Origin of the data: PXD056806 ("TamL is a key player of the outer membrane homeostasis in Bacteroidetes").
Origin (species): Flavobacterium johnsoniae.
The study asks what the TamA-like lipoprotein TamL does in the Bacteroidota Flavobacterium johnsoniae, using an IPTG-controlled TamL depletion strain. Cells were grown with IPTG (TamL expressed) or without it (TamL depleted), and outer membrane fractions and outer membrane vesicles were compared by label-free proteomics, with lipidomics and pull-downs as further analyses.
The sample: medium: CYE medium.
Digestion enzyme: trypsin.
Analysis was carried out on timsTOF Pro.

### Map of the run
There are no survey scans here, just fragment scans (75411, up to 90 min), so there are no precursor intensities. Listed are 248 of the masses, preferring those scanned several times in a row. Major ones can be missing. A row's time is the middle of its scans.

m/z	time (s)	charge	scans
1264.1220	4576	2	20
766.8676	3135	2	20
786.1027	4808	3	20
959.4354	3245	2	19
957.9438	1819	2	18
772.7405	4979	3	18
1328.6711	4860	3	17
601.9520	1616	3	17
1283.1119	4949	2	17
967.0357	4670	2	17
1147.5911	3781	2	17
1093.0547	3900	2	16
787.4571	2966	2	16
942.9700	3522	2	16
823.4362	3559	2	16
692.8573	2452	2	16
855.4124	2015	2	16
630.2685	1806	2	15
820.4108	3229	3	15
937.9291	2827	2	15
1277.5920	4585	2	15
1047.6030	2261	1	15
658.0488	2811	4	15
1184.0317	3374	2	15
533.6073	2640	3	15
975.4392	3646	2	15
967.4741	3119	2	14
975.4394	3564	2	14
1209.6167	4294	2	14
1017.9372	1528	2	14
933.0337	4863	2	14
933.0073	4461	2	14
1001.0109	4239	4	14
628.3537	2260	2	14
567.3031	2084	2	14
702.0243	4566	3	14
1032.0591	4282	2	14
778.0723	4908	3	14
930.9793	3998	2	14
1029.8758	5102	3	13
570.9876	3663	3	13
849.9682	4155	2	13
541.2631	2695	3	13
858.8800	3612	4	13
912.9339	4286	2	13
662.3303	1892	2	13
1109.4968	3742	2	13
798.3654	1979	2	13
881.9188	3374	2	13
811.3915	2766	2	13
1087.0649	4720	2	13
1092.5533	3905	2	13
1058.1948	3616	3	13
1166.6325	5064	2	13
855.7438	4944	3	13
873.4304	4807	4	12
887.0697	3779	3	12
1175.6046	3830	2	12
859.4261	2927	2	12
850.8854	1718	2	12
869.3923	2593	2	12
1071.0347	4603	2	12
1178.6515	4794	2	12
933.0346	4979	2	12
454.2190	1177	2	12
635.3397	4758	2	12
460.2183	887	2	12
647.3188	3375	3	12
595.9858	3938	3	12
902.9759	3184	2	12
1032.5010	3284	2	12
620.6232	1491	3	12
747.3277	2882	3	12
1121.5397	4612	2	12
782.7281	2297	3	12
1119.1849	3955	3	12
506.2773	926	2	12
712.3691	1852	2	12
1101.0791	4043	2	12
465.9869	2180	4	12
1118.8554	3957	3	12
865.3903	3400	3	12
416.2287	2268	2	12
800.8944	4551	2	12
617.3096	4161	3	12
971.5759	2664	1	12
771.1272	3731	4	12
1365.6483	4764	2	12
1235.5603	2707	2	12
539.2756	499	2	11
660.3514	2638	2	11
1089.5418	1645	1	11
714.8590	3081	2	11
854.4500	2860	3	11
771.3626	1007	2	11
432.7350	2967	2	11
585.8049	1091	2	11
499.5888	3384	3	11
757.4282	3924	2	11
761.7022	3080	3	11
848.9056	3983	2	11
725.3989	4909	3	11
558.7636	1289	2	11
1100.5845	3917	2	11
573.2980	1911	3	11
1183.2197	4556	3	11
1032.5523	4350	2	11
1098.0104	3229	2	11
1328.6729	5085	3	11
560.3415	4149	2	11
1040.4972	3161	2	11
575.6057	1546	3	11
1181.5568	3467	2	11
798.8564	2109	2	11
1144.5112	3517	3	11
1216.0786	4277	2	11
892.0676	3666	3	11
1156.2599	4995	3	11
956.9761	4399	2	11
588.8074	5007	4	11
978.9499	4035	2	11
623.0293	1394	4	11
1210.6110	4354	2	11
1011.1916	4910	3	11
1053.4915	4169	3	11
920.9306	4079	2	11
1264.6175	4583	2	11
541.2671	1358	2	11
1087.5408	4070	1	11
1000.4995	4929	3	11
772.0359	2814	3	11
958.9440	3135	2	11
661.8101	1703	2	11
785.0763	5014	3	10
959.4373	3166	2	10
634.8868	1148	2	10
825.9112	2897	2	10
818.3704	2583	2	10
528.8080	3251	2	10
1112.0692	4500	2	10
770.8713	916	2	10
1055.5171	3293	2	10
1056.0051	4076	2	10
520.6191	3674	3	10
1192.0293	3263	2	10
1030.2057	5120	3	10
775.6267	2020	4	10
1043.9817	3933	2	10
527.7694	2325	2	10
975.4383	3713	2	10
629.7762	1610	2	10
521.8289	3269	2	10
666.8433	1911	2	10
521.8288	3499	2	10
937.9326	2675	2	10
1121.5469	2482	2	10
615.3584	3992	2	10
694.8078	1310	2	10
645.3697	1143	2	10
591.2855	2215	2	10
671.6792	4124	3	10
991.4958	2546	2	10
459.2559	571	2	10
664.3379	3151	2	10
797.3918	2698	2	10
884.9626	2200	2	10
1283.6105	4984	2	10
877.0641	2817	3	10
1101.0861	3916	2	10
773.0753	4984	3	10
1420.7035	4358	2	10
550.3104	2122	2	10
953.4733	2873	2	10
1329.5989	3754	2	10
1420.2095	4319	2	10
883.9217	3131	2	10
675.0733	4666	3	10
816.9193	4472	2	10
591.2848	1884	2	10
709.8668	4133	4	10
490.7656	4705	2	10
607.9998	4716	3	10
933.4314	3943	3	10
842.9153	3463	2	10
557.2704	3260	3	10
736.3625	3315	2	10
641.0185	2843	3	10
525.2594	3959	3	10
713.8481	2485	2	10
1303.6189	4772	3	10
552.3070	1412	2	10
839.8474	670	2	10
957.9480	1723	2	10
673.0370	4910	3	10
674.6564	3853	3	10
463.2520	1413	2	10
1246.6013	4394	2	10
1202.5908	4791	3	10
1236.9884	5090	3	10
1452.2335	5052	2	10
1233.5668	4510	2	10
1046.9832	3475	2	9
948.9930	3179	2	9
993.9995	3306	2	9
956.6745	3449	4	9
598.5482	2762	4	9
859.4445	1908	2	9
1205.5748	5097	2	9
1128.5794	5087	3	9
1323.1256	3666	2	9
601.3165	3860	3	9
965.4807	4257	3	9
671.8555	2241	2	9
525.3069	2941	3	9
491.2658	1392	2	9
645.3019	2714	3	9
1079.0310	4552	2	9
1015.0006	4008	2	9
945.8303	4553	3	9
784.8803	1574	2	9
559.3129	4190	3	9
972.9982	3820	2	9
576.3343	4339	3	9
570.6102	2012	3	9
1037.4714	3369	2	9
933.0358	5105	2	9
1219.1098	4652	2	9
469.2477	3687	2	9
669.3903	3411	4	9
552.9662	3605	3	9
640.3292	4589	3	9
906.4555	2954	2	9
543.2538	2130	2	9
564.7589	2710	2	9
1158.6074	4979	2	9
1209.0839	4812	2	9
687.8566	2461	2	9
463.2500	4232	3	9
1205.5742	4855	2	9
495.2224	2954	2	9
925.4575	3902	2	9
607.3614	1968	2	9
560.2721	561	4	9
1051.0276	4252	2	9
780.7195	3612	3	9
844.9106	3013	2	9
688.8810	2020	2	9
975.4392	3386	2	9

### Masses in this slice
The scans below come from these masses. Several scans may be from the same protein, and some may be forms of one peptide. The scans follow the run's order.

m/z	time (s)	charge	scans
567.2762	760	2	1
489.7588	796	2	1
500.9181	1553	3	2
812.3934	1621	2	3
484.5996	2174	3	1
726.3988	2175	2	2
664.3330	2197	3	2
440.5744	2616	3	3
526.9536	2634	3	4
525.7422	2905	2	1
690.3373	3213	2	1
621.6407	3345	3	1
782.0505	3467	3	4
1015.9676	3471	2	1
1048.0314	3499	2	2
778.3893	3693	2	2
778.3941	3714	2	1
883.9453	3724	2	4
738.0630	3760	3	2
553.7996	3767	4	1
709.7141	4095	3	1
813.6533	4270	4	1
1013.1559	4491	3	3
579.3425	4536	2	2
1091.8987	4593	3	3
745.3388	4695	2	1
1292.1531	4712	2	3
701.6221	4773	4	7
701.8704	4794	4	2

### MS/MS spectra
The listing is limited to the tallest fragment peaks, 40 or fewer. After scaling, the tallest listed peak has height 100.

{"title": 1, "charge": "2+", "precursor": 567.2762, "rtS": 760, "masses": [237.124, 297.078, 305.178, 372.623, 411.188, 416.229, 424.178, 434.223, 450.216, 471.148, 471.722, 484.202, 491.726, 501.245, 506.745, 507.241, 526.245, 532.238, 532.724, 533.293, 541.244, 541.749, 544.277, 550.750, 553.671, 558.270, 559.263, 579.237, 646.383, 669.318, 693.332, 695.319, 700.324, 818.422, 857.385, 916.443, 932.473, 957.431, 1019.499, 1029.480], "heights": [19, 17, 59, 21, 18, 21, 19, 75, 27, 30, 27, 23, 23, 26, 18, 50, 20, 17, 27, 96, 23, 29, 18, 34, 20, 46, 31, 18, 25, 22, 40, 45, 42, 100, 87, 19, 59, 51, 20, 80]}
Fragment matches: 305.178 (y3 +TGK), 434.223 (y4 +E), 533.293 (y5 +V), 646.383 (y6 +L), 818.422 (y8 +GD), 932.473 (y9 +N), 1019.499 (y10 +S), 700.324 (b7), 501.245 (y10-H2O(2+)), 471.148 (b5-NH3), 558.270 (precursor-H2O(2+))
Candidate: NSNGDLVETGK [firm]
From: MORN repeat protein (Fjoh_0610, A5FMC4)

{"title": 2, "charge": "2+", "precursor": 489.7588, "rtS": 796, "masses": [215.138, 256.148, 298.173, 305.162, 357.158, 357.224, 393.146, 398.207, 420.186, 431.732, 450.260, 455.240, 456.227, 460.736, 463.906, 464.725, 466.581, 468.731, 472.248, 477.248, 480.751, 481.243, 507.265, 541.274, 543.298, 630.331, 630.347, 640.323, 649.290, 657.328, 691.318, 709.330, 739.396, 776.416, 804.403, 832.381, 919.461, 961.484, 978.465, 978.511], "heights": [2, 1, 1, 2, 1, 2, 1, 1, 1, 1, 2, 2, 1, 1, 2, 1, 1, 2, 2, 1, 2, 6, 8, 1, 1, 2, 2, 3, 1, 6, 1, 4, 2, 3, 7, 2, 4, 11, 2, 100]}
Fragment matches: 507.265 (y4), 709.330 (y6 +SD), 357.224 (b3 +RIS), 472.248 (b4 +D), 543.298 (b5 +A), 657.328 (b6 +N), 804.403 (b7 +F), 305.162 (y2-NH3), 691.318 (y6-H2O), 480.751 (precursor-H2O(2+)), 481.243 (precursor-NH3(2+)), 978.511 (precursor)
Candidate: RISDANFR [firm]
From: MORN repeat protein (Fjoh_0610, A5FMC4)

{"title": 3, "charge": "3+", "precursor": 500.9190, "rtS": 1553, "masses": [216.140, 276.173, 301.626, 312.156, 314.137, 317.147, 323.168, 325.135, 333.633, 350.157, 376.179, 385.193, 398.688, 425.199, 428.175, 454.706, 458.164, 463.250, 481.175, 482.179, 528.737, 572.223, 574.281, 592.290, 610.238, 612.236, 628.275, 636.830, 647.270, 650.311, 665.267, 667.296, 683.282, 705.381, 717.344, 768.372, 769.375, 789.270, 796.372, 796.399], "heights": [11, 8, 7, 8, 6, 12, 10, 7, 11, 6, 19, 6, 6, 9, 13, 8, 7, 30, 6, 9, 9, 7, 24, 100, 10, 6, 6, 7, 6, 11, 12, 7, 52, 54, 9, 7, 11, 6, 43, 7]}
Fragment matches: 463.250 (y4), 592.290 (y5 +E), 705.381 (y6 +I), 425.199 (b3 +TWH), 683.282 (b6 +SNG), 796.372 (b7 +I), 398.688 (b7(2+)), 574.281 (y5-H2O), 665.267 (b6-H2O), 333.633 (b6-NH3(2+)), 768.372 (a7), 317.147 (internal-STQ)
Candidate: TWHSNGIIESTQK [good]
From: MORN repeat protein (Fjoh_0610, A5FMC4)

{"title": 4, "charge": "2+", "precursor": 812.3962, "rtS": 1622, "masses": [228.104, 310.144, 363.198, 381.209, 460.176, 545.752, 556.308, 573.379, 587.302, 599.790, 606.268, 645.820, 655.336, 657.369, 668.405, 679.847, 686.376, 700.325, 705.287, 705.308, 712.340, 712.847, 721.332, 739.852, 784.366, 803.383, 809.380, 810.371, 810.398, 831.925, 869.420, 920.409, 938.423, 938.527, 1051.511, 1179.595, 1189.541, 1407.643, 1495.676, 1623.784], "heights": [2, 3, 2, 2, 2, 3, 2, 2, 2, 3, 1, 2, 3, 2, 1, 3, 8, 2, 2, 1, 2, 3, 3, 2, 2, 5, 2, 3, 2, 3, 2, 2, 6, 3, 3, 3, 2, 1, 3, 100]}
Fragment matches: 381.209 (y3 +FSK), 809.380 (y7), 938.423 (y8 +E), 1051.511 (y9 +I), 1179.595 (y10 +K), 712.340 (y12(2+) +DE), 686.376 (b6), 363.198 (y3-H2O), 920.409 (y8-H2O), 645.820 (y11-H2O(2+)), 803.383 (precursor-H2O(2+)), 1623.784 (precursor)
Candidate: TVDEKIENANEFSK [good]
From: LemA protein (SAMN05444388_101721, A0A1M5H6I2)

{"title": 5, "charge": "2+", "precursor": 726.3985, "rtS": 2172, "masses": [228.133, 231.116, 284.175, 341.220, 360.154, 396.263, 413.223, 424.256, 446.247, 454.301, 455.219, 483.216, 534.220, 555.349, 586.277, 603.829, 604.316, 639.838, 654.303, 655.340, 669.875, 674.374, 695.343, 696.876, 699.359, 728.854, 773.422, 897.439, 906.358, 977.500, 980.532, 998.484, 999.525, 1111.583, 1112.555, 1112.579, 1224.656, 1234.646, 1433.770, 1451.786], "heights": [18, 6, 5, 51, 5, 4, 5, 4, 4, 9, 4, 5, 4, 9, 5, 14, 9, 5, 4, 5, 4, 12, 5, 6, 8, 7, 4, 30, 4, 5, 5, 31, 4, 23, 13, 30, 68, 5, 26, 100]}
Fragment matches: 284.175 (y2 +HK), 655.340 (y5 +EIE), 897.439 (y7 +NQ), 998.484 (y8 +T), 1111.583 (y9 +L), 1224.656 (y10 +I), 228.133 (b2 +NI), 341.220 (b3 +I), 454.301 (b4 +L), 555.349 (b5 +T), 603.829 (y10-H2O(2+)), 604.316 (y10-NH3(2+)), 1451.786 (precursor), 1112.579 (y9 isotope)
Candidate: NIILTNQEIEHK [firm]
From: Pyrimidine operon attenuation protein / uracil phosphoribosyltransferase (SAMN05444388_10330, A0A1M5KED1)

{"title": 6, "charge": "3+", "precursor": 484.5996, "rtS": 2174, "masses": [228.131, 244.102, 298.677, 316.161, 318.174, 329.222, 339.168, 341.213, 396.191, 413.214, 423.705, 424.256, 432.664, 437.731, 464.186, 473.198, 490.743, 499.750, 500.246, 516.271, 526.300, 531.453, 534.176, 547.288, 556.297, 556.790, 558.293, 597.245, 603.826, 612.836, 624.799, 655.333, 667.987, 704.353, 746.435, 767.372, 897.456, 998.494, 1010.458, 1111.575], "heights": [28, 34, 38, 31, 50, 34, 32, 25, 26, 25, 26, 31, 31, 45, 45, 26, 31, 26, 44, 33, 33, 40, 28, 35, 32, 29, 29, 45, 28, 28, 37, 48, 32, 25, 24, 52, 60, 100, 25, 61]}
Same neutral mass as scan 5, at another charge and at about the same time. The peaks in common include scan 5's b2, b3, y5, y7, y8 and y9.
Fragment matches: 413.214 (y3 +EHK), 526.300 (y4 +I), 655.333 (y5 +E), 897.456 (y7 +NQ), 998.494 (y8 +T), 499.750 (y8(2+)), 1111.575 (y9 +L), 556.297 (y9(2+)), 612.836 (y10(2+) +I), 228.131 (b2 +NI), 341.213 (b3 +I), 396.191 (y3-NH3), 490.743 (y8-H2O(2+)), 547.288 (y9-H2O(2+)), 603.826 (y10-H2O(2+)), 473.198 (internal-TNQE)
Candidate: NIILTNQEIEHK [firm]
From: Pyrimidine operon attenuation protein / uracil phosphoribosyltransferase (SAMN05444388_10330, A0A1M5KED1)

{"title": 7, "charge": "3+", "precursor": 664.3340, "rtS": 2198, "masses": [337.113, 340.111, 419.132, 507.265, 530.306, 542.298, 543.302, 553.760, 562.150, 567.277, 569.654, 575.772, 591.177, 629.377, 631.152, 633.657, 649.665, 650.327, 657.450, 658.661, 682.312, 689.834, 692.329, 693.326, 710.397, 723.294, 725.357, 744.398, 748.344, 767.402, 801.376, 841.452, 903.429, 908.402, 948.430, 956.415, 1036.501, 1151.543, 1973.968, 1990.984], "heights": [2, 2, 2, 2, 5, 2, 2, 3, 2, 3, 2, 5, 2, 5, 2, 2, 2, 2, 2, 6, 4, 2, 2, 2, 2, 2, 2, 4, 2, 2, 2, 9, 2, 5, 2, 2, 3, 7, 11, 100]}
Fragment matches: none made
Candidate: no reliable match

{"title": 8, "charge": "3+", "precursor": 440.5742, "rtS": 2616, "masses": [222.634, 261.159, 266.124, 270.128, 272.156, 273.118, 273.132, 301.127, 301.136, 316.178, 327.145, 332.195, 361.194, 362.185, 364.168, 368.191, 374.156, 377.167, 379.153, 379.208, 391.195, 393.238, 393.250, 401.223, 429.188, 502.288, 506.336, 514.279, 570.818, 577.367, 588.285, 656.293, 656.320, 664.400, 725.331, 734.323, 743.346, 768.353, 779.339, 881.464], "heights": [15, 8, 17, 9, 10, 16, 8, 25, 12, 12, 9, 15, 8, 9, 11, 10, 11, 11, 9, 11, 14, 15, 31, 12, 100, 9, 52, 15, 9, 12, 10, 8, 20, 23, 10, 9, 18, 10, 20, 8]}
Fragment matches: 393.250 (y3 +FVK), 506.336 (y4 +L), 577.367 (y5 +A), 664.400 (y6 +S), 301.127 (b2 +YH), 429.188 (b3 +Q), 656.320 (b5 +IN), 743.346 (b6 +S), 725.331 (b6-H2O), 273.132 (a2), 261.159 (internal-LF), 266.124 (internal-HQ), 273.118 (internal-NSA), 332.195 (internal-ALF), 379.208 (internal-HQI)
Candidate: YHQINSALFVK [firm]
From: Xaa-Pro aminopeptidase (SAMN05444388_109128, A0A1M5S5B0)

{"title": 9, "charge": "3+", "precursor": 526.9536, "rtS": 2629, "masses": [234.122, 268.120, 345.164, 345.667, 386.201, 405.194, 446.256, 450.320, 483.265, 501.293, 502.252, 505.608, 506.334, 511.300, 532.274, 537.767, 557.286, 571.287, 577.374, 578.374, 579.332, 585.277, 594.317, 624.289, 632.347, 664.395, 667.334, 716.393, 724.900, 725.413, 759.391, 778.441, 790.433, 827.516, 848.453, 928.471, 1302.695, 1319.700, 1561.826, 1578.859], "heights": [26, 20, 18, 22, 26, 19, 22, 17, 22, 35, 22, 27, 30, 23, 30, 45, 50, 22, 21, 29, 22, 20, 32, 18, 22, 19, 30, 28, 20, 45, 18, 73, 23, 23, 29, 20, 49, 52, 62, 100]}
Compared with scan 8, the neutral mass is about 259.14 Da heavier. The peaks in common include scan 8's y4, y5 and y6.
Fragment matches: 506.334 (y4), 577.374 (y5 +A), 664.395 (y6 +S), 778.441 (y7 +N), 1319.700 (y11), 667.334 (b11(2+)), 501.293 (y9-H2O(2+)), 1302.695 (y11-NH3), 405.194 (b3-H2O), 585.277 (b10-NH3(2+)), 386.201 (internal-INSA)
Candidate: MKYHQINSALFVK [firm]
From: Xaa-Pro aminopeptidase (SAMN05444388_109128, A0A1M5S5B0)

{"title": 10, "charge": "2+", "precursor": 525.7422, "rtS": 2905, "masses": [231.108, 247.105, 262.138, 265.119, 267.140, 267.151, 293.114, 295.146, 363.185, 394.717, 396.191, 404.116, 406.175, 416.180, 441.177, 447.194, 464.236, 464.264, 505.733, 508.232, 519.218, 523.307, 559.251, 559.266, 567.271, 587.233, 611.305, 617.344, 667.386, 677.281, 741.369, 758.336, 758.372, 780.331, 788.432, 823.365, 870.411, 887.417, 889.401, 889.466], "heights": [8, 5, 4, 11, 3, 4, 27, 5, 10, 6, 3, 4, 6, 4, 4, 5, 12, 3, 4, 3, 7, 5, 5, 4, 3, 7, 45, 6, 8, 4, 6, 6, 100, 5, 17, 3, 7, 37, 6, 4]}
Fragment matches: 262.138 (y2 +DK), 363.185 (y3 +T), 464.236 (y4 +T), 611.305 (y5 +F), 758.372 (y6 +F), 887.417 (y7 +E), 293.114 (b2 +YE), 265.119 (a2), 267.151 (internal-FF-CO), 295.146 (internal-FF), 396.191 (internal-FFT)
Candidate: YEFFTTDK [firm]
From: MORN repeat protein (Fjoh_0610, A5FMC4)

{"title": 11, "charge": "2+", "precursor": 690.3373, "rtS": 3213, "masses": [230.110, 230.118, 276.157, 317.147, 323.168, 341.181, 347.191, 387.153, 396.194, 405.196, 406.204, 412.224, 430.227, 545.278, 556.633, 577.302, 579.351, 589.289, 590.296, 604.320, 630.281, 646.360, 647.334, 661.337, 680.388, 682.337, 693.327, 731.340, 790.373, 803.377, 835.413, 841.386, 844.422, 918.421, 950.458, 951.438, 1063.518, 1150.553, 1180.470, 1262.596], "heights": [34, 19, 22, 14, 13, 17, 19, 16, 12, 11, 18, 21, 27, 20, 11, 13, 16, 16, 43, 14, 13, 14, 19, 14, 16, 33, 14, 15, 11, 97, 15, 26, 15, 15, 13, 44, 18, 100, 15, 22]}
Fragment matches: 276.157 (y2 +EK), 405.196 (y3 +E), 589.289 (y5 +SP), 803.377 (y7 +DV), 950.458 (y8 +F), 1063.518 (y9 +L), 1150.553 (y10 +S), 230.110 (b2 +TQ), 317.147 (b3 +S), 430.227 (b4 +L), 577.302 (b5 +F), 412.224 (b4-H2O)
Candidate: TQSLFDVSPEEK [firm]
From: LemA protein (SAMN05444388_101721, A0A1M5H6I2)

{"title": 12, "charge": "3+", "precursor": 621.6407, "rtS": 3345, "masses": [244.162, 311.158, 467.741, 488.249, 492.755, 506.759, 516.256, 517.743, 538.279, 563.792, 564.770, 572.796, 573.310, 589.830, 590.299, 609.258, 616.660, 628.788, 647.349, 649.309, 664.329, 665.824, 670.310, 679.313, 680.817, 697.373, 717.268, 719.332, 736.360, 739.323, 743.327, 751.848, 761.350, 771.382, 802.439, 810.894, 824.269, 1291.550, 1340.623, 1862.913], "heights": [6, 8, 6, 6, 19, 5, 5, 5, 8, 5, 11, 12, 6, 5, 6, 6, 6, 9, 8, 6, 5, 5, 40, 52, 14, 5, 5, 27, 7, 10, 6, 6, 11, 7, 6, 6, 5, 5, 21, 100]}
Fragment matches: none made
Candidate: unidentified

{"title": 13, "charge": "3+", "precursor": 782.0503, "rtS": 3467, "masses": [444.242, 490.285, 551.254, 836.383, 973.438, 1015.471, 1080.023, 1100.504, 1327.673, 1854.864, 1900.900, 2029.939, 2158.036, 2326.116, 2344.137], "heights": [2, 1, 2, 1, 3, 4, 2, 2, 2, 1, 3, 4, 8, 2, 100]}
Fragment matches: 490.285 (y4), 836.383 (y7 +AC[+57.0215]D), 973.438 (y8 +H), 551.254 (y9(2+) +Q), 1327.673 (y11 +LI), 1900.900 (y16), 2029.939 (y17 +E), 1015.471 (y17(2+)), 2158.036 (y18 +K), 444.242 (b4), 1854.864 (b16), 2344.137 (precursor)
Candidate: SVKESEEIDLIQHAC[+57.0215]DITEK [good]
From: Xaa-Pro aminopeptidase (SAMN05444388_109128, A0A1M5S5B0)

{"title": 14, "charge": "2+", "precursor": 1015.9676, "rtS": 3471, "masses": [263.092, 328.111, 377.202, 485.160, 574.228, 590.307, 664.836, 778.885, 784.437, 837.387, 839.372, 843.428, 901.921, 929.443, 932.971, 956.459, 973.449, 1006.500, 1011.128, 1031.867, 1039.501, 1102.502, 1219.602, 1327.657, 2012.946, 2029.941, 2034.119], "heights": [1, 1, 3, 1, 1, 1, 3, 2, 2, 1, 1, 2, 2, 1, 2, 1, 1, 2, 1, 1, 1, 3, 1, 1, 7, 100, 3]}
Fragment matches: 377.202 (y3 +TEK), 973.449 (y8), 1102.502 (y9 +Q[+0.9840]), 664.836 (y11(2+) +LI), 778.885 (y13(2+) +ID), 929.443 (b8), 328.111 (b3-H2O)
Candidate: ESEEIDLIQ[+0.9840]HAC[+57.0215]DITEK [fair]; ESEEIDLIQHAC[+57.0215]DITEK via the M+1 peak [speculative]
From: Xaa-Pro aminopeptidase (SAMN05444388_109128, A0A1M5S5B0)

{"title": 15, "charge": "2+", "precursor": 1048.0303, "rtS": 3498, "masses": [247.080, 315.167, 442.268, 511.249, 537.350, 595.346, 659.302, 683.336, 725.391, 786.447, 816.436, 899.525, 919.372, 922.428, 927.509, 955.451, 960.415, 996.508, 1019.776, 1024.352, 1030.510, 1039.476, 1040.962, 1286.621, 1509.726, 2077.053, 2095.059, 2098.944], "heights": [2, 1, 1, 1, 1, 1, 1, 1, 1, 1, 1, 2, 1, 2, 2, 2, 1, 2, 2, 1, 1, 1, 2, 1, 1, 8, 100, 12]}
Fragment matches: 511.249 (y4), 725.391 (y6 +TL), 683.336 (b6-NH3), 2095.059 (precursor)
Candidate: EAKELEIIQDSNTLNSYK [tentative]
From: MORN repeat protein (Fjoh_0610, A5FMC4), if the peptide is right

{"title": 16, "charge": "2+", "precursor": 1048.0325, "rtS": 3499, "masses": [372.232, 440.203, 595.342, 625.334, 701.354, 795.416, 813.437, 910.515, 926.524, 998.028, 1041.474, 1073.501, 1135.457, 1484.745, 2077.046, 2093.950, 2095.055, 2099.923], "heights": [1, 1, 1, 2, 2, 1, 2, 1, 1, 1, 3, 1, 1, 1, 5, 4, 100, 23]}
Fragment matches: 1041.474 (y9), 813.437 (b7), 926.524 (b8 +I), 795.416 (b7-H2O), 2095.055 (precursor)
Candidate: EAKELEIIQDSNTLNSYK [tentative]
From: MORN repeat protein (Fjoh_0610, A5FMC4), if the peptide is right

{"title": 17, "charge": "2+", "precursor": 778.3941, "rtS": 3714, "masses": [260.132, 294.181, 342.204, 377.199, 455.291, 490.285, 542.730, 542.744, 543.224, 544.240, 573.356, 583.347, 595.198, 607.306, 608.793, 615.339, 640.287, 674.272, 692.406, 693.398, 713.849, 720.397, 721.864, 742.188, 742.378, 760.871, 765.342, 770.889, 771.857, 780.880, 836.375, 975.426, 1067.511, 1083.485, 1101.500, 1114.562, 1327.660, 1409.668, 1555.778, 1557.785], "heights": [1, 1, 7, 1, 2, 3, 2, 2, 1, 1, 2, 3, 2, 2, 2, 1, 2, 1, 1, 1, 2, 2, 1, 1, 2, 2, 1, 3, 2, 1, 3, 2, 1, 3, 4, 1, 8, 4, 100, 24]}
Against scan 13, this peptide measures about 788.36 Da lighter. Recurring here: that scan's y4, y7 and y11.
Fragment matches: 377.199 (y3 +TEK), 490.285 (y4 +I), 765.342 (y6 +C[+57.0215]D), 836.375 (y7 +A), 1101.500 (y9 +QH), 1327.660 (y11 +LI), 721.864 (y12(2+) +D), 342.204 (b3 +IDL), 455.291 (b4 +I), 583.347 (b5 +Q), 720.397 (b6 +H), 1409.668 (b12), 1083.485 (y9-H2O), 542.744 (y9-NH3(2+)), 692.406 (a6), 1555.778 (precursor)
Candidate: IDLIQHAC[+57.0215]DITEK [firm]
From: Xaa-Pro aminopeptidase (SAMN05444388_109128, A0A1M5S5B0)

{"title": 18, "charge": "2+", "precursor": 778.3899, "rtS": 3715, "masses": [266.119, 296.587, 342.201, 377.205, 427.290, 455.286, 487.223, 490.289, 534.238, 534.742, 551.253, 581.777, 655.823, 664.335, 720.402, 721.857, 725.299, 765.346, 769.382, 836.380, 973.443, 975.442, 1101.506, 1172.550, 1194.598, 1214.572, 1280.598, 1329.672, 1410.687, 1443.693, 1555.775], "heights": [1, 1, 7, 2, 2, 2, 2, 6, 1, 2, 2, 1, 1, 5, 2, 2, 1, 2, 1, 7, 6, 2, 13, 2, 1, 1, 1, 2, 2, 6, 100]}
Same precursor as scan 17 and at about the same time. Shared peaks include scan 17's b4, b6, y3, y4, y6, y7, y9 and y12(2+).
Fragment matches: 377.205 (y3 +TEK), 490.289 (y4 +I), 765.346 (y6 +C[+57.0215]D), 836.380 (y7 +A), 973.443 (y8 +H), 487.223 (y8(2+)), 1101.506 (y9 +Q), 551.253 (y9(2+)), 1214.572 (y10 +I), 664.335 (y11(2+) +L), 721.857 (y12(2+) +D), 342.201 (b3 +IDL), 455.286 (b4 +I), 720.402 (b6 +QH), 655.823 (y11-NH3(2+)), 581.777 (b10-NH3(2+)), 427.290 (a4), 769.382 (precursor-H2O(2+)), 1555.775 (precursor)
Candidate: IDLIQHAC[+57.0215]DITEK [firm]
From: Xaa-Pro aminopeptidase (SAMN05444388_109128, A0A1M5S5B0)

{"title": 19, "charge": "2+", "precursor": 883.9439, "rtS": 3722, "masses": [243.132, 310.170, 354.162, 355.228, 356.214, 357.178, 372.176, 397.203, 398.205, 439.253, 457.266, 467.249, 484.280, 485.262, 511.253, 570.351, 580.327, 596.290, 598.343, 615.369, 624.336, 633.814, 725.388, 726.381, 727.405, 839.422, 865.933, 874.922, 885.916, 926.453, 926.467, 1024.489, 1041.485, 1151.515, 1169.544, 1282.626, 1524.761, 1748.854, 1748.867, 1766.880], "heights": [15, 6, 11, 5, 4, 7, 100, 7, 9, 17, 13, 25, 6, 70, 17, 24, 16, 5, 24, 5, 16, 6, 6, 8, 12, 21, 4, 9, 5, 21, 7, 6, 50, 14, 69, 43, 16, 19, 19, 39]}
Fragment matches: 310.170 (y2 +YK), 397.203 (y3 +S), 511.253 (y4 +N), 624.336 (y5 +L), 725.388 (y6 +T), 839.422 (y7 +N), 926.453 (y8 +S), 1041.485 (y9 +D), 1169.544 (y10 +Q), 1282.626 (y11 +I), 1524.761 (y13 +EI), 243.132 (b2 +EL), 372.176 (b3 +E), 485.262 (b4 +I), 598.343 (b5 +I), 1151.515 (y10-H2O), 354.162 (b3-H2O), 467.249 (b4-H2O), 580.327 (b5-H2O), 1024.489 (b9-H2O), 457.266 (a4), 570.351 (a5), 874.922 (precursor-H2O(2+)), 1766.880 (precursor), 357.178 (internal-IQD)
Candidate: ELEIIQDSNTLNSYK [firm]
From: MORN repeat protein (Fjoh_0610, A5FMC4)

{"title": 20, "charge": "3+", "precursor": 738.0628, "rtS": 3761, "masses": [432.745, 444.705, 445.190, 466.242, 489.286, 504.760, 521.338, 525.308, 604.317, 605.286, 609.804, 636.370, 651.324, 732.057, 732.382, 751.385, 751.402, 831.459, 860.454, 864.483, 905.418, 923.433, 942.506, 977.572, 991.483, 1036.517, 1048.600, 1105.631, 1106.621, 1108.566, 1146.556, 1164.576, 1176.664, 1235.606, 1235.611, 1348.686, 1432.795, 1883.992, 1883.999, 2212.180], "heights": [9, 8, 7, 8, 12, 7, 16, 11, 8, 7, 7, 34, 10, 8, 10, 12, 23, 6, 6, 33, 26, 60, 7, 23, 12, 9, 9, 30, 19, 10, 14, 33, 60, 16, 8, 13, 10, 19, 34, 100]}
Fragment matches: 521.338 (y4), 636.370 (y5 +D), 751.402 (y6 +D), 864.483 (y7 +L), 432.745 (y7(2+)), 977.572 (y8 +L), 489.286 (y8(2+)), 1048.600 (y9 +A), 1105.631 (y10 +G), 1176.664 (y11 +A), 1883.999 (y18), 942.506 (y18(2+)), 466.242 (b5), 651.324 (b7 +NA), 923.433 (b10 +QSG), 1036.517 (b11 +I), 1164.576 (b13 +AG), 1235.611 (b14 +A), 1348.686 (b15 +L), 905.418 (b10-H2O), 1146.556 (b13-H2O), 609.804 (b14-NH3(2+)), 732.057 (precursor-H2O(3+)), 732.382 (precursor-NH3(3+)), 2212.180 (precursor)
Candidate: GGTIHNAQSGIAGALLDDKFVK [firm]
From: MORN repeat protein (Fjoh_0610, A5FMC4)

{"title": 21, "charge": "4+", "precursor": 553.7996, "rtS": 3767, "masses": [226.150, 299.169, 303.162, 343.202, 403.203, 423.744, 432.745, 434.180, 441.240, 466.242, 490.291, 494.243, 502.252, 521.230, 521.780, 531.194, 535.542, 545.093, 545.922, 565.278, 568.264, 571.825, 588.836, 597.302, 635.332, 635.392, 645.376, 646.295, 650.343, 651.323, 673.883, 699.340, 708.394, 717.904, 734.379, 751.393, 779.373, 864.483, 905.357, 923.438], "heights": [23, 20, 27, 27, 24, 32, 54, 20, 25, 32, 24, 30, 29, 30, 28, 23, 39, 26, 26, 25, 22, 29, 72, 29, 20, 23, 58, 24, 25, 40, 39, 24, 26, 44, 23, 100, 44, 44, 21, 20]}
The same neutral mass as scan 20, in a different charge state and at about the same time. The peaks in common include scan 20's b5, b7, b10, y6, y7 and y7(2+).
Fragment matches: 751.393 (y6), 864.483 (y7 +L), 432.745 (y7(2+)), 588.836 (y11(2+)), 645.376 (y12(2+) +I), 673.883 (y13(2+) +G), 466.242 (b5), 651.323 (b7 +NA), 779.373 (b8 +Q), 923.438 (b10 +SG), 734.379 (y6-NH3), 423.744 (y7-H2O(2+)), 708.394 (y14-H2O(2+)), 299.169 (internal-GIAG)
Candidate: GGTIHNAQSGIAGALLDDKFVK [good]
From: MORN repeat protein (Fjoh_0610, A5FMC4)

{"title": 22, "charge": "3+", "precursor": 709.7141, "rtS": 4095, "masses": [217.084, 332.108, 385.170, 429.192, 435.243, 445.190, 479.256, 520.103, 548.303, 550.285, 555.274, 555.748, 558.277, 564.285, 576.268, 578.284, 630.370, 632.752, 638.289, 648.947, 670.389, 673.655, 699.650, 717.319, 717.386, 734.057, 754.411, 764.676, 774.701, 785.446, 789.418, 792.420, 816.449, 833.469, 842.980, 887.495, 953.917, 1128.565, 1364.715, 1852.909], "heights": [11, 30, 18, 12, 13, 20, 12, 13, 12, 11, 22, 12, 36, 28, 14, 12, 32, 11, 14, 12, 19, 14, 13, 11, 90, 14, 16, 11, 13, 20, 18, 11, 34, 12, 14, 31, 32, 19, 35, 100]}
Fragment matches: 717.386 (y6), 816.449 (y7 +V), 887.495 (y8 +A), 785.446 (y15(2+)), 217.084 (b2 +SE), 332.108 (b3 +D), 445.190 (b4 +I), 558.277 (b5 +I), 564.285 (b11(2+)), 435.243 (y8-H2O(2+)), 833.469 (y16-NH3(2+)), 555.274 (b11-H2O(2+)), 385.170 (internal-PASE)
Candidate: SEDIIGKPASELAVSNDLIR [good]
From: histidine kinase (SAMN05444388_11318, A0A1M5U682)

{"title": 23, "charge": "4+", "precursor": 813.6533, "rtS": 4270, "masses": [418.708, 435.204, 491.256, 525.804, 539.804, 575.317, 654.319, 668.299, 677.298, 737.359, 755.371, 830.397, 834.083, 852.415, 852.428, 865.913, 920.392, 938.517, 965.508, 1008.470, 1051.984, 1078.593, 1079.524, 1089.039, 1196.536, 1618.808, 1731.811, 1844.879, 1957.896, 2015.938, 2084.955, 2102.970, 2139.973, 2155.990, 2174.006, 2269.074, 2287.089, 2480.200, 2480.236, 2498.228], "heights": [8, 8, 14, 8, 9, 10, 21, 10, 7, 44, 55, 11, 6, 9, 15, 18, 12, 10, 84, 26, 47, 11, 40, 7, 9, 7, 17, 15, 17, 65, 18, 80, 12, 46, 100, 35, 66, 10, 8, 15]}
Fragment matches: 435.204 (y3 +QC[+57.0215]K), 677.298 (y5 +NQ), 920.392 (y7 +EN), 1196.536 (y9 +YI), 830.397 (y13(2+)), 865.913 (y14(2+) +A), 1844.879 (y15 +N), 2015.938 (y17 +GN), 1008.470 (y17(2+)), 2102.970 (y18 +S), 1051.984 (y18(2+)), 2174.006 (y19 +A), 2287.089 (y20 +I), 491.256 (b5), 654.319 (b6 +Y), 755.371 (b7 +T), 852.428 (b8 +P), 965.508 (b9 +I), 1078.593 (b10 +I), 539.804 (b10(2+)), 575.317 (b11(2+) +A), 2084.955 (y18-H2O), 2155.990 (y19-H2O), 2269.074 (y20-H2O), 2480.200 (y22-NH3), 737.359 (b7-H2O)
Candidate: SKGFAYTPIIASGNNANVLHYIENNQQC[+57.0215]K [firm]
From: Xaa-Pro aminopeptidase (SAMN05444388_109128, A0A1M5S5B0)

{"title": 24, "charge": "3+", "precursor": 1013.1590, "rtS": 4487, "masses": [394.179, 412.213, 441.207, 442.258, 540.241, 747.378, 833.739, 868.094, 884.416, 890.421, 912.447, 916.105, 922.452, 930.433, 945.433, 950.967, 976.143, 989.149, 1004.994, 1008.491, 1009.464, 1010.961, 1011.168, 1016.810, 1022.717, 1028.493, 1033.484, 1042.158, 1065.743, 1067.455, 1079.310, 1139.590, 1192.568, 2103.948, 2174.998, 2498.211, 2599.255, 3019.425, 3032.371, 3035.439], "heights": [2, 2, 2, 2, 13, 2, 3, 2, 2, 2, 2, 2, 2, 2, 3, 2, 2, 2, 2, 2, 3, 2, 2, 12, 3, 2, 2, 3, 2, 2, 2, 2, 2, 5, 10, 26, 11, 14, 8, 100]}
Fragment matches: 1033.484 (y8), 2103.948 (y18), 2174.998 (y19 +A), 2498.211 (y22 +PII), 2599.255 (y23 +T), 540.241 (b5), 1192.568 (y21-NH3(2+)), 912.447 (b18-H2O(2+))
Candidate: GFAYTPIIASGNN[+0.9840]ANVLHYIENNQQC[+57.0215]K [speculative]; GFAYTPIIASGNNAN[+0.9840]VLHYIENNQQC[+57.0215]K [speculative]; GFAYTPIIASGN[+0.9840]NANVLHYIENNQQC[+57.0215]K [speculative]
From: Xaa-Pro aminopeptidase (SAMN05444388_109128, A0A1M5S5B0), if the peptide is right

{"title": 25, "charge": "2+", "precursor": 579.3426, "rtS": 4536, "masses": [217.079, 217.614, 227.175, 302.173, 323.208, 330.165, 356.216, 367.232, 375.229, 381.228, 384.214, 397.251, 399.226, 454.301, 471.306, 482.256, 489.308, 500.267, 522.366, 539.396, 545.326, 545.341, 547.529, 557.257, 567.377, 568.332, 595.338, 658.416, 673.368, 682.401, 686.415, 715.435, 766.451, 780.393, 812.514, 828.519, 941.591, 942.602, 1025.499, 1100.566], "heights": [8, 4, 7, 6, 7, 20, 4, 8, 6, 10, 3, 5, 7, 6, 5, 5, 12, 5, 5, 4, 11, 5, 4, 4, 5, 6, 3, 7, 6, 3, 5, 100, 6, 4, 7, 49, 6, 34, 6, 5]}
Fragment matches: 375.229 (y3 +LDK), 545.326 (y5 +GL), 658.416 (y6 +L), 715.435 (y7 +G), 828.519 (y8 +L), 941.591 (y9 +L), 471.306 (y9(2+)), 217.079 (b2 +SE), 330.165 (b3 +L), 500.267 (b5 +LG), 482.256 (b5-H2O), 595.338 (b6-H2O), 302.173 (a3), 227.175 (internal-LL), 356.216 (internal-ELL), 399.226 (internal-GLLD)
Candidate: SELLGLGLLDK [firm]
From: Xaa-Pro aminopeptidase (SAMN05444388_109128, A0A1M5S5B0)

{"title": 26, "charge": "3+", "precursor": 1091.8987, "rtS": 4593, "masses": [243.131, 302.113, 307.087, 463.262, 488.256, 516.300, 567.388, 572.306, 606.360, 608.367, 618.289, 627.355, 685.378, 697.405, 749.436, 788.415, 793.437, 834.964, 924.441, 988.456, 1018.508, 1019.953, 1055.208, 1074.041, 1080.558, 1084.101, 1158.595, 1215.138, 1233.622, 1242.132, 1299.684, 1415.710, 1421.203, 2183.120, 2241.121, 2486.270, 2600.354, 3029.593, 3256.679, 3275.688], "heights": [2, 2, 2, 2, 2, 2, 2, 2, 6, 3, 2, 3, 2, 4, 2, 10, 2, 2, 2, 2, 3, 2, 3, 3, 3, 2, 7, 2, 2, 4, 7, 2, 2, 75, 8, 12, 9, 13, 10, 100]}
Fragment matches: 606.360 (y5), 1158.595 (y20(2+)), 1215.138 (y21(2+) +L), 2486.270 (y22 +G), 3029.593 (y27), 788.415 (b7), 2241.121 (y19-H2O)
Candidate: IMTSELLGLGLLDKADVQN[+0.9840]ENPEWPAYKK [speculative]; IMTSELLGLGLLDKADVQ[+0.9840]NENPEWPAYKK [speculative]; IMTSELLGLGLLDKADVQNEN[+0.9840]PEWPAYKK [speculative]
From: Xaa-Pro aminopeptidase (SAMN05444388_109128, A0A1M5S5B0), if the peptide is right

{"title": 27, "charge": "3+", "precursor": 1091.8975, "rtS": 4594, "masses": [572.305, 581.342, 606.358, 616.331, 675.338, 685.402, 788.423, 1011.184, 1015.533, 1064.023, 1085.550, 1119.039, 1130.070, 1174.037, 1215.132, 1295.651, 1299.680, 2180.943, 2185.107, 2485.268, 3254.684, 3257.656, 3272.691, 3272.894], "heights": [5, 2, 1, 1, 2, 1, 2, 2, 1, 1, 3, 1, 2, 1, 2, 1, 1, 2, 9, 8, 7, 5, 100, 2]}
Fragment matches: 606.358 (y5), 2485.268 (y22), 1299.680 (y23(2+) +L), 675.338 (b6), 788.423 (b7 +L), 1015.533 (b10 +GLG), 1064.023 (y18-H2O(2+)), 1085.550 (precursor-H2O(3+)), 3272.691 (precursor)
Candidate: IMTSELLGLGLLDKADVQNENPEWPAYKK via the M+1 peak [tentative]; IMTSELLGLGLLDKADVQN[+0.9840]ENPEWPAYKK [speculative]; IMTSELLGLGLLDKADVQ[+0.9840]NENPEWPAYKK [speculative]
From: Xaa-Pro aminopeptidase (SAMN05444388_109128, A0A1M5S5B0), if the peptide is right

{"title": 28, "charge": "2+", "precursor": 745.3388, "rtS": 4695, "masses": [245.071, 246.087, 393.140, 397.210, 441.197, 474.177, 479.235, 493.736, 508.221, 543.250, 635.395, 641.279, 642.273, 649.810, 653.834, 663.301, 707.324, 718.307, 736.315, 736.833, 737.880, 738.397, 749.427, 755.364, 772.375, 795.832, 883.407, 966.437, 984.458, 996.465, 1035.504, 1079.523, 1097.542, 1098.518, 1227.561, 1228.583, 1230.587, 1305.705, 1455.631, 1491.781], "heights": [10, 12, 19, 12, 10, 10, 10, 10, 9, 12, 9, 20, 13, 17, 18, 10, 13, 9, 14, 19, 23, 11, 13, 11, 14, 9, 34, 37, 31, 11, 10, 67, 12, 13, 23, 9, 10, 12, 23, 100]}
Fragment matches: 393.140 (y3 +MNE), 736.315 (y6 +ETL), 397.210 (b4), 641.279 (b6 +DE), 883.407 (b8 +IE), 984.458 (b9 +T), 1097.542 (b10 +L), 1228.583 (b11 +M), 718.307 (y6-H2O), 966.437 (b9-H2O), 1079.523 (b10-H2O), 736.833 (precursor-NH3(2+))
Candidate: PVEADEIETLMNE [firm]
From: Xaa-Pro aminopeptidase (SAMN05444388_109128, A0A1M5S5B0)

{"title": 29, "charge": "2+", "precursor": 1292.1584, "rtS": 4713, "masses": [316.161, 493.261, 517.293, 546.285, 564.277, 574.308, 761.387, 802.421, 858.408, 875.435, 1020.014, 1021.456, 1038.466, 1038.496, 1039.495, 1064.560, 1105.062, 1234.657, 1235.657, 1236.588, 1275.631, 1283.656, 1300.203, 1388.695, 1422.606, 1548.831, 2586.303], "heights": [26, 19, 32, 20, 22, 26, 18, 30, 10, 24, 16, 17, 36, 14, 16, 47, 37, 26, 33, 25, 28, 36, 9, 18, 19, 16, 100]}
Fragment matches: 517.293 (y4), 1234.657 (y11), 1020.014 (y18(2+)), 1105.062 (y20(2+) +AV), 761.387 (b7), 875.435 (b8 +N), 1038.496 (b9 +Y), 1236.588 (b11 +PT), 858.408 (b8-NH3), 1021.456 (b9-NH3), 1283.656 (precursor-NH3(2+)), 1039.495 (b9 isotope), 1235.657 (y11 isotope)
Candidate: NLFAVSENYPTLASNANFLELQK [good]
From: LemA protein (SAMN05444388_101721, A0A1M5H6I2)

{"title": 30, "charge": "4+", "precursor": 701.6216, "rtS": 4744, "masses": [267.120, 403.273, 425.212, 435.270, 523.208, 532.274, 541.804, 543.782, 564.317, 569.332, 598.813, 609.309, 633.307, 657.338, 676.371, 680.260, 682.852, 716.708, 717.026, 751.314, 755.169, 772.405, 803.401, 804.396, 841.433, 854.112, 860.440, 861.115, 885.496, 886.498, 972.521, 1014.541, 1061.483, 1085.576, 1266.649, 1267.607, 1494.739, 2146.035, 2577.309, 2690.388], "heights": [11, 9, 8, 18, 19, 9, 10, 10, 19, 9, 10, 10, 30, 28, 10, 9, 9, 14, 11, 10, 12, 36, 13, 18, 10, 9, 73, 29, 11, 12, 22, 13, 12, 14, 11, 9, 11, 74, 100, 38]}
Fragment matches: 435.270 (y3 +FIR), 564.317 (y4 +E), 772.405 (y6 +AH), 885.496 (y7 +L), 1014.541 (y8 +E), 1085.576 (y9 +A), 657.338 (y11(2+) +VE), 803.401 (y13(2+) +YE), 2146.035 (y18), 2577.309 (y22), 2690.388 (y23 +L), 598.813 (y10-H2O(2+)), 523.208 (internal-TEYE), 886.498 (y7 isotope)
Candidate: LLGFVKPNVTEYEVEAELAHEFIR [good]
From: Xaa-Pro aminopeptidase (SAMN05444388_109128, A0A1M5S5B0)

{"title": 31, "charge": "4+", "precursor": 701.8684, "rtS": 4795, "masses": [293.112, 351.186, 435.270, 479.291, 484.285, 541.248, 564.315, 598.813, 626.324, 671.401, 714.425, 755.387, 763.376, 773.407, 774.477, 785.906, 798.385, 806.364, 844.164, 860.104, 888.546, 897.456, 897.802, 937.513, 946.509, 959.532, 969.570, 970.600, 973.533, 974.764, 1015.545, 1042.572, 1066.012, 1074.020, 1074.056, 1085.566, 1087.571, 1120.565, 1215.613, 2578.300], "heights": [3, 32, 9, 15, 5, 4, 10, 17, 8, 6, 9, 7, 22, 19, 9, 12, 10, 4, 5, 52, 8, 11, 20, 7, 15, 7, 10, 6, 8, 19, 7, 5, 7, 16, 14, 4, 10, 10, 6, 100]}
Compared with scan 30, this peptide measures about 0.99 Da heavier. Recurring here: that scan's y3, y4 and y9. Moved by the same mass: scan 30's y22 to 2578.300.
Fragment matches: 435.270 (y3 +FIR), 564.315 (y4 +E), 351.186 (y5(2+) +H), 1085.566 (y9), 1074.020 (y18(2+)), 2578.300 (y22), 860.104 (y22(3+)), 897.802 (y23(3+) +L), 969.570 (b9), 755.387 (y6-NH3), 598.813 (y10-H2O(2+)), 293.112 (internal-EY)
Candidate: LLGFVKPN[+0.9840]VTEYEVEAELAHEFIR [fair]
From: Xaa-Pro aminopeptidase (SAMN05444388_109128, A0A1M5S5B0), if the peptide is right

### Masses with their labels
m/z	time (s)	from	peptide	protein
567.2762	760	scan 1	NSNGDLVETGK	MORN repeat protein (A5FMC4)
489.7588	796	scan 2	RISDANFR	MORN repeat protein (A5FMC4)
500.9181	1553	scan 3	TWHSNGIIESTQK	MORN repeat protein (A5FMC4)
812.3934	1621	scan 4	TVDEKIENANEFSK	LemA protein (A0A1M5H6I2)
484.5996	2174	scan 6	NIILTNQEIEHK	Pyrimidine operon attenuation protein / uracil phosphoribosyltransferase (A0A1M5KED1)
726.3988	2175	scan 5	NIILTNQEIEHK	Pyrimidine operon attenuation protein / uracil phosphoribosyltransferase (A0A1M5KED1)
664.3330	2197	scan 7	not assigned	-
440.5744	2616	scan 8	YHQINSALFVK	Xaa-Pro aminopeptidase (A0A1M5S5B0)
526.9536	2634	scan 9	MKYHQINSALFVK	Xaa-Pro aminopeptidase (A0A1M5S5B0)
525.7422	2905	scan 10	YEFFTTDK	MORN repeat protein (A5FMC4)
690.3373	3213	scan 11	TQSLFDVSPEEK	LemA protein (A0A1M5H6I2)
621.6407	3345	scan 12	not assigned	-
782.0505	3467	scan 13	SVKESEEIDLIQHAC[+57.0215]DITEK	Xaa-Pro aminopeptidase (A0A1M5S5B0)
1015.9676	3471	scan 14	ESEEIDLIQ[+0.9840]HAC[+57.0215]DITEK (uncertain)	Xaa-Pro aminopeptidase (A0A1M5S5B0)
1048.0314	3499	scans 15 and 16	EAKELEIIQDSNTLNSYK (uncertain)	MORN repeat protein (A5FMC4), if the peptide is right
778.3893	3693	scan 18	IDLIQHAC[+57.0215]DITEK	Xaa-Pro aminopeptidase (A0A1M5S5B0)
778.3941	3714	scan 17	IDLIQHAC[+57.0215]DITEK	Xaa-Pro aminopeptidase (A0A1M5S5B0)
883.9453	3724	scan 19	ELEIIQDSNTLNSYK	MORN repeat protein (A5FMC4)
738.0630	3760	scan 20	GGTIHNAQSGIAGALLDDKFVK	MORN repeat protein (A5FMC4)
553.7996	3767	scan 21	GGTIHNAQSGIAGALLDDKFVK	MORN repeat protein (A5FMC4)
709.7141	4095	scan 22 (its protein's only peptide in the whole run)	SEDIIGKPASELAVSNDLIR	histidine kinase (A0A1M5U682) (rests on one peptide)
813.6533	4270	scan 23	SKGFAYTPIIASGNNANVLHYIENNQQC[+57.0215]K	Xaa-Pro aminopeptidase (A0A1M5S5B0)
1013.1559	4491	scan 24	GFAYTPIIASGNN[+0.9840]ANVLHYIENNQQC[+57.0215]K (only a guess)	Xaa-Pro aminopeptidase (A0A1M5S5B0), if the peptide is right
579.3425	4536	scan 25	SELLGLGLLDK	Xaa-Pro aminopeptidase (A0A1M5S5B0)
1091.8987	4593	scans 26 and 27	IMTSELLGLGLLDKADVQNENPEWPAYKK via the M+1 peak (only a guess)	Xaa-Pro aminopeptidase (A0A1M5S5B0), if the peptide is right
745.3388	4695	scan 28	PVEADEIETLMNE	Xaa-Pro aminopeptidase (A0A1M5S5B0)
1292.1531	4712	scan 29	NLFAVSENYPTLASNANFLELQK	LemA protein (A0A1M5H6I2)
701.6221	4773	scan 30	LLGFVKPNVTEYEVEAELAHEFIR	Xaa-Pro aminopeptidase (A0A1M5S5B0)
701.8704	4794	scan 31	LLGFVKPN[+0.9840]VTEYEVEAELAHEFIR (uncertain)	Xaa-Pro aminopeptidase (A0A1M5S5B0), if the peptide is right

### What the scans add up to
- Scans 1, 2, 3, 10, 19, 20 and 21: 6 peptides of MORN repeat protein (Fjoh_0610, A5FMC4). These scans cover residues 29-44, 59-80, 104-116, 130-140 and 197-211 of its 262 residues. Scans 15 and 16 may belong here too.
- Scans 4, 11 and 29: 3 peptides of LemA protein (SAMN05444388_101721, A0A1M5H6I2). These scans cover residues 87-100, 104-126 and 169-180 of its 187 residues.
- Scans 8, 9, 13, 14, 17, 18, 23, 25, 28 and 30: 9 peptides of Xaa-Pro aminopeptidase (SAMN05444388_109128, A0A1M5S5B0). These scans cover residues 1-13, 177-196, 201-224, 227-255, 326-336 and 418-430 of its 430 residues. Scans 24, 26, 27 and 31 may belong here too.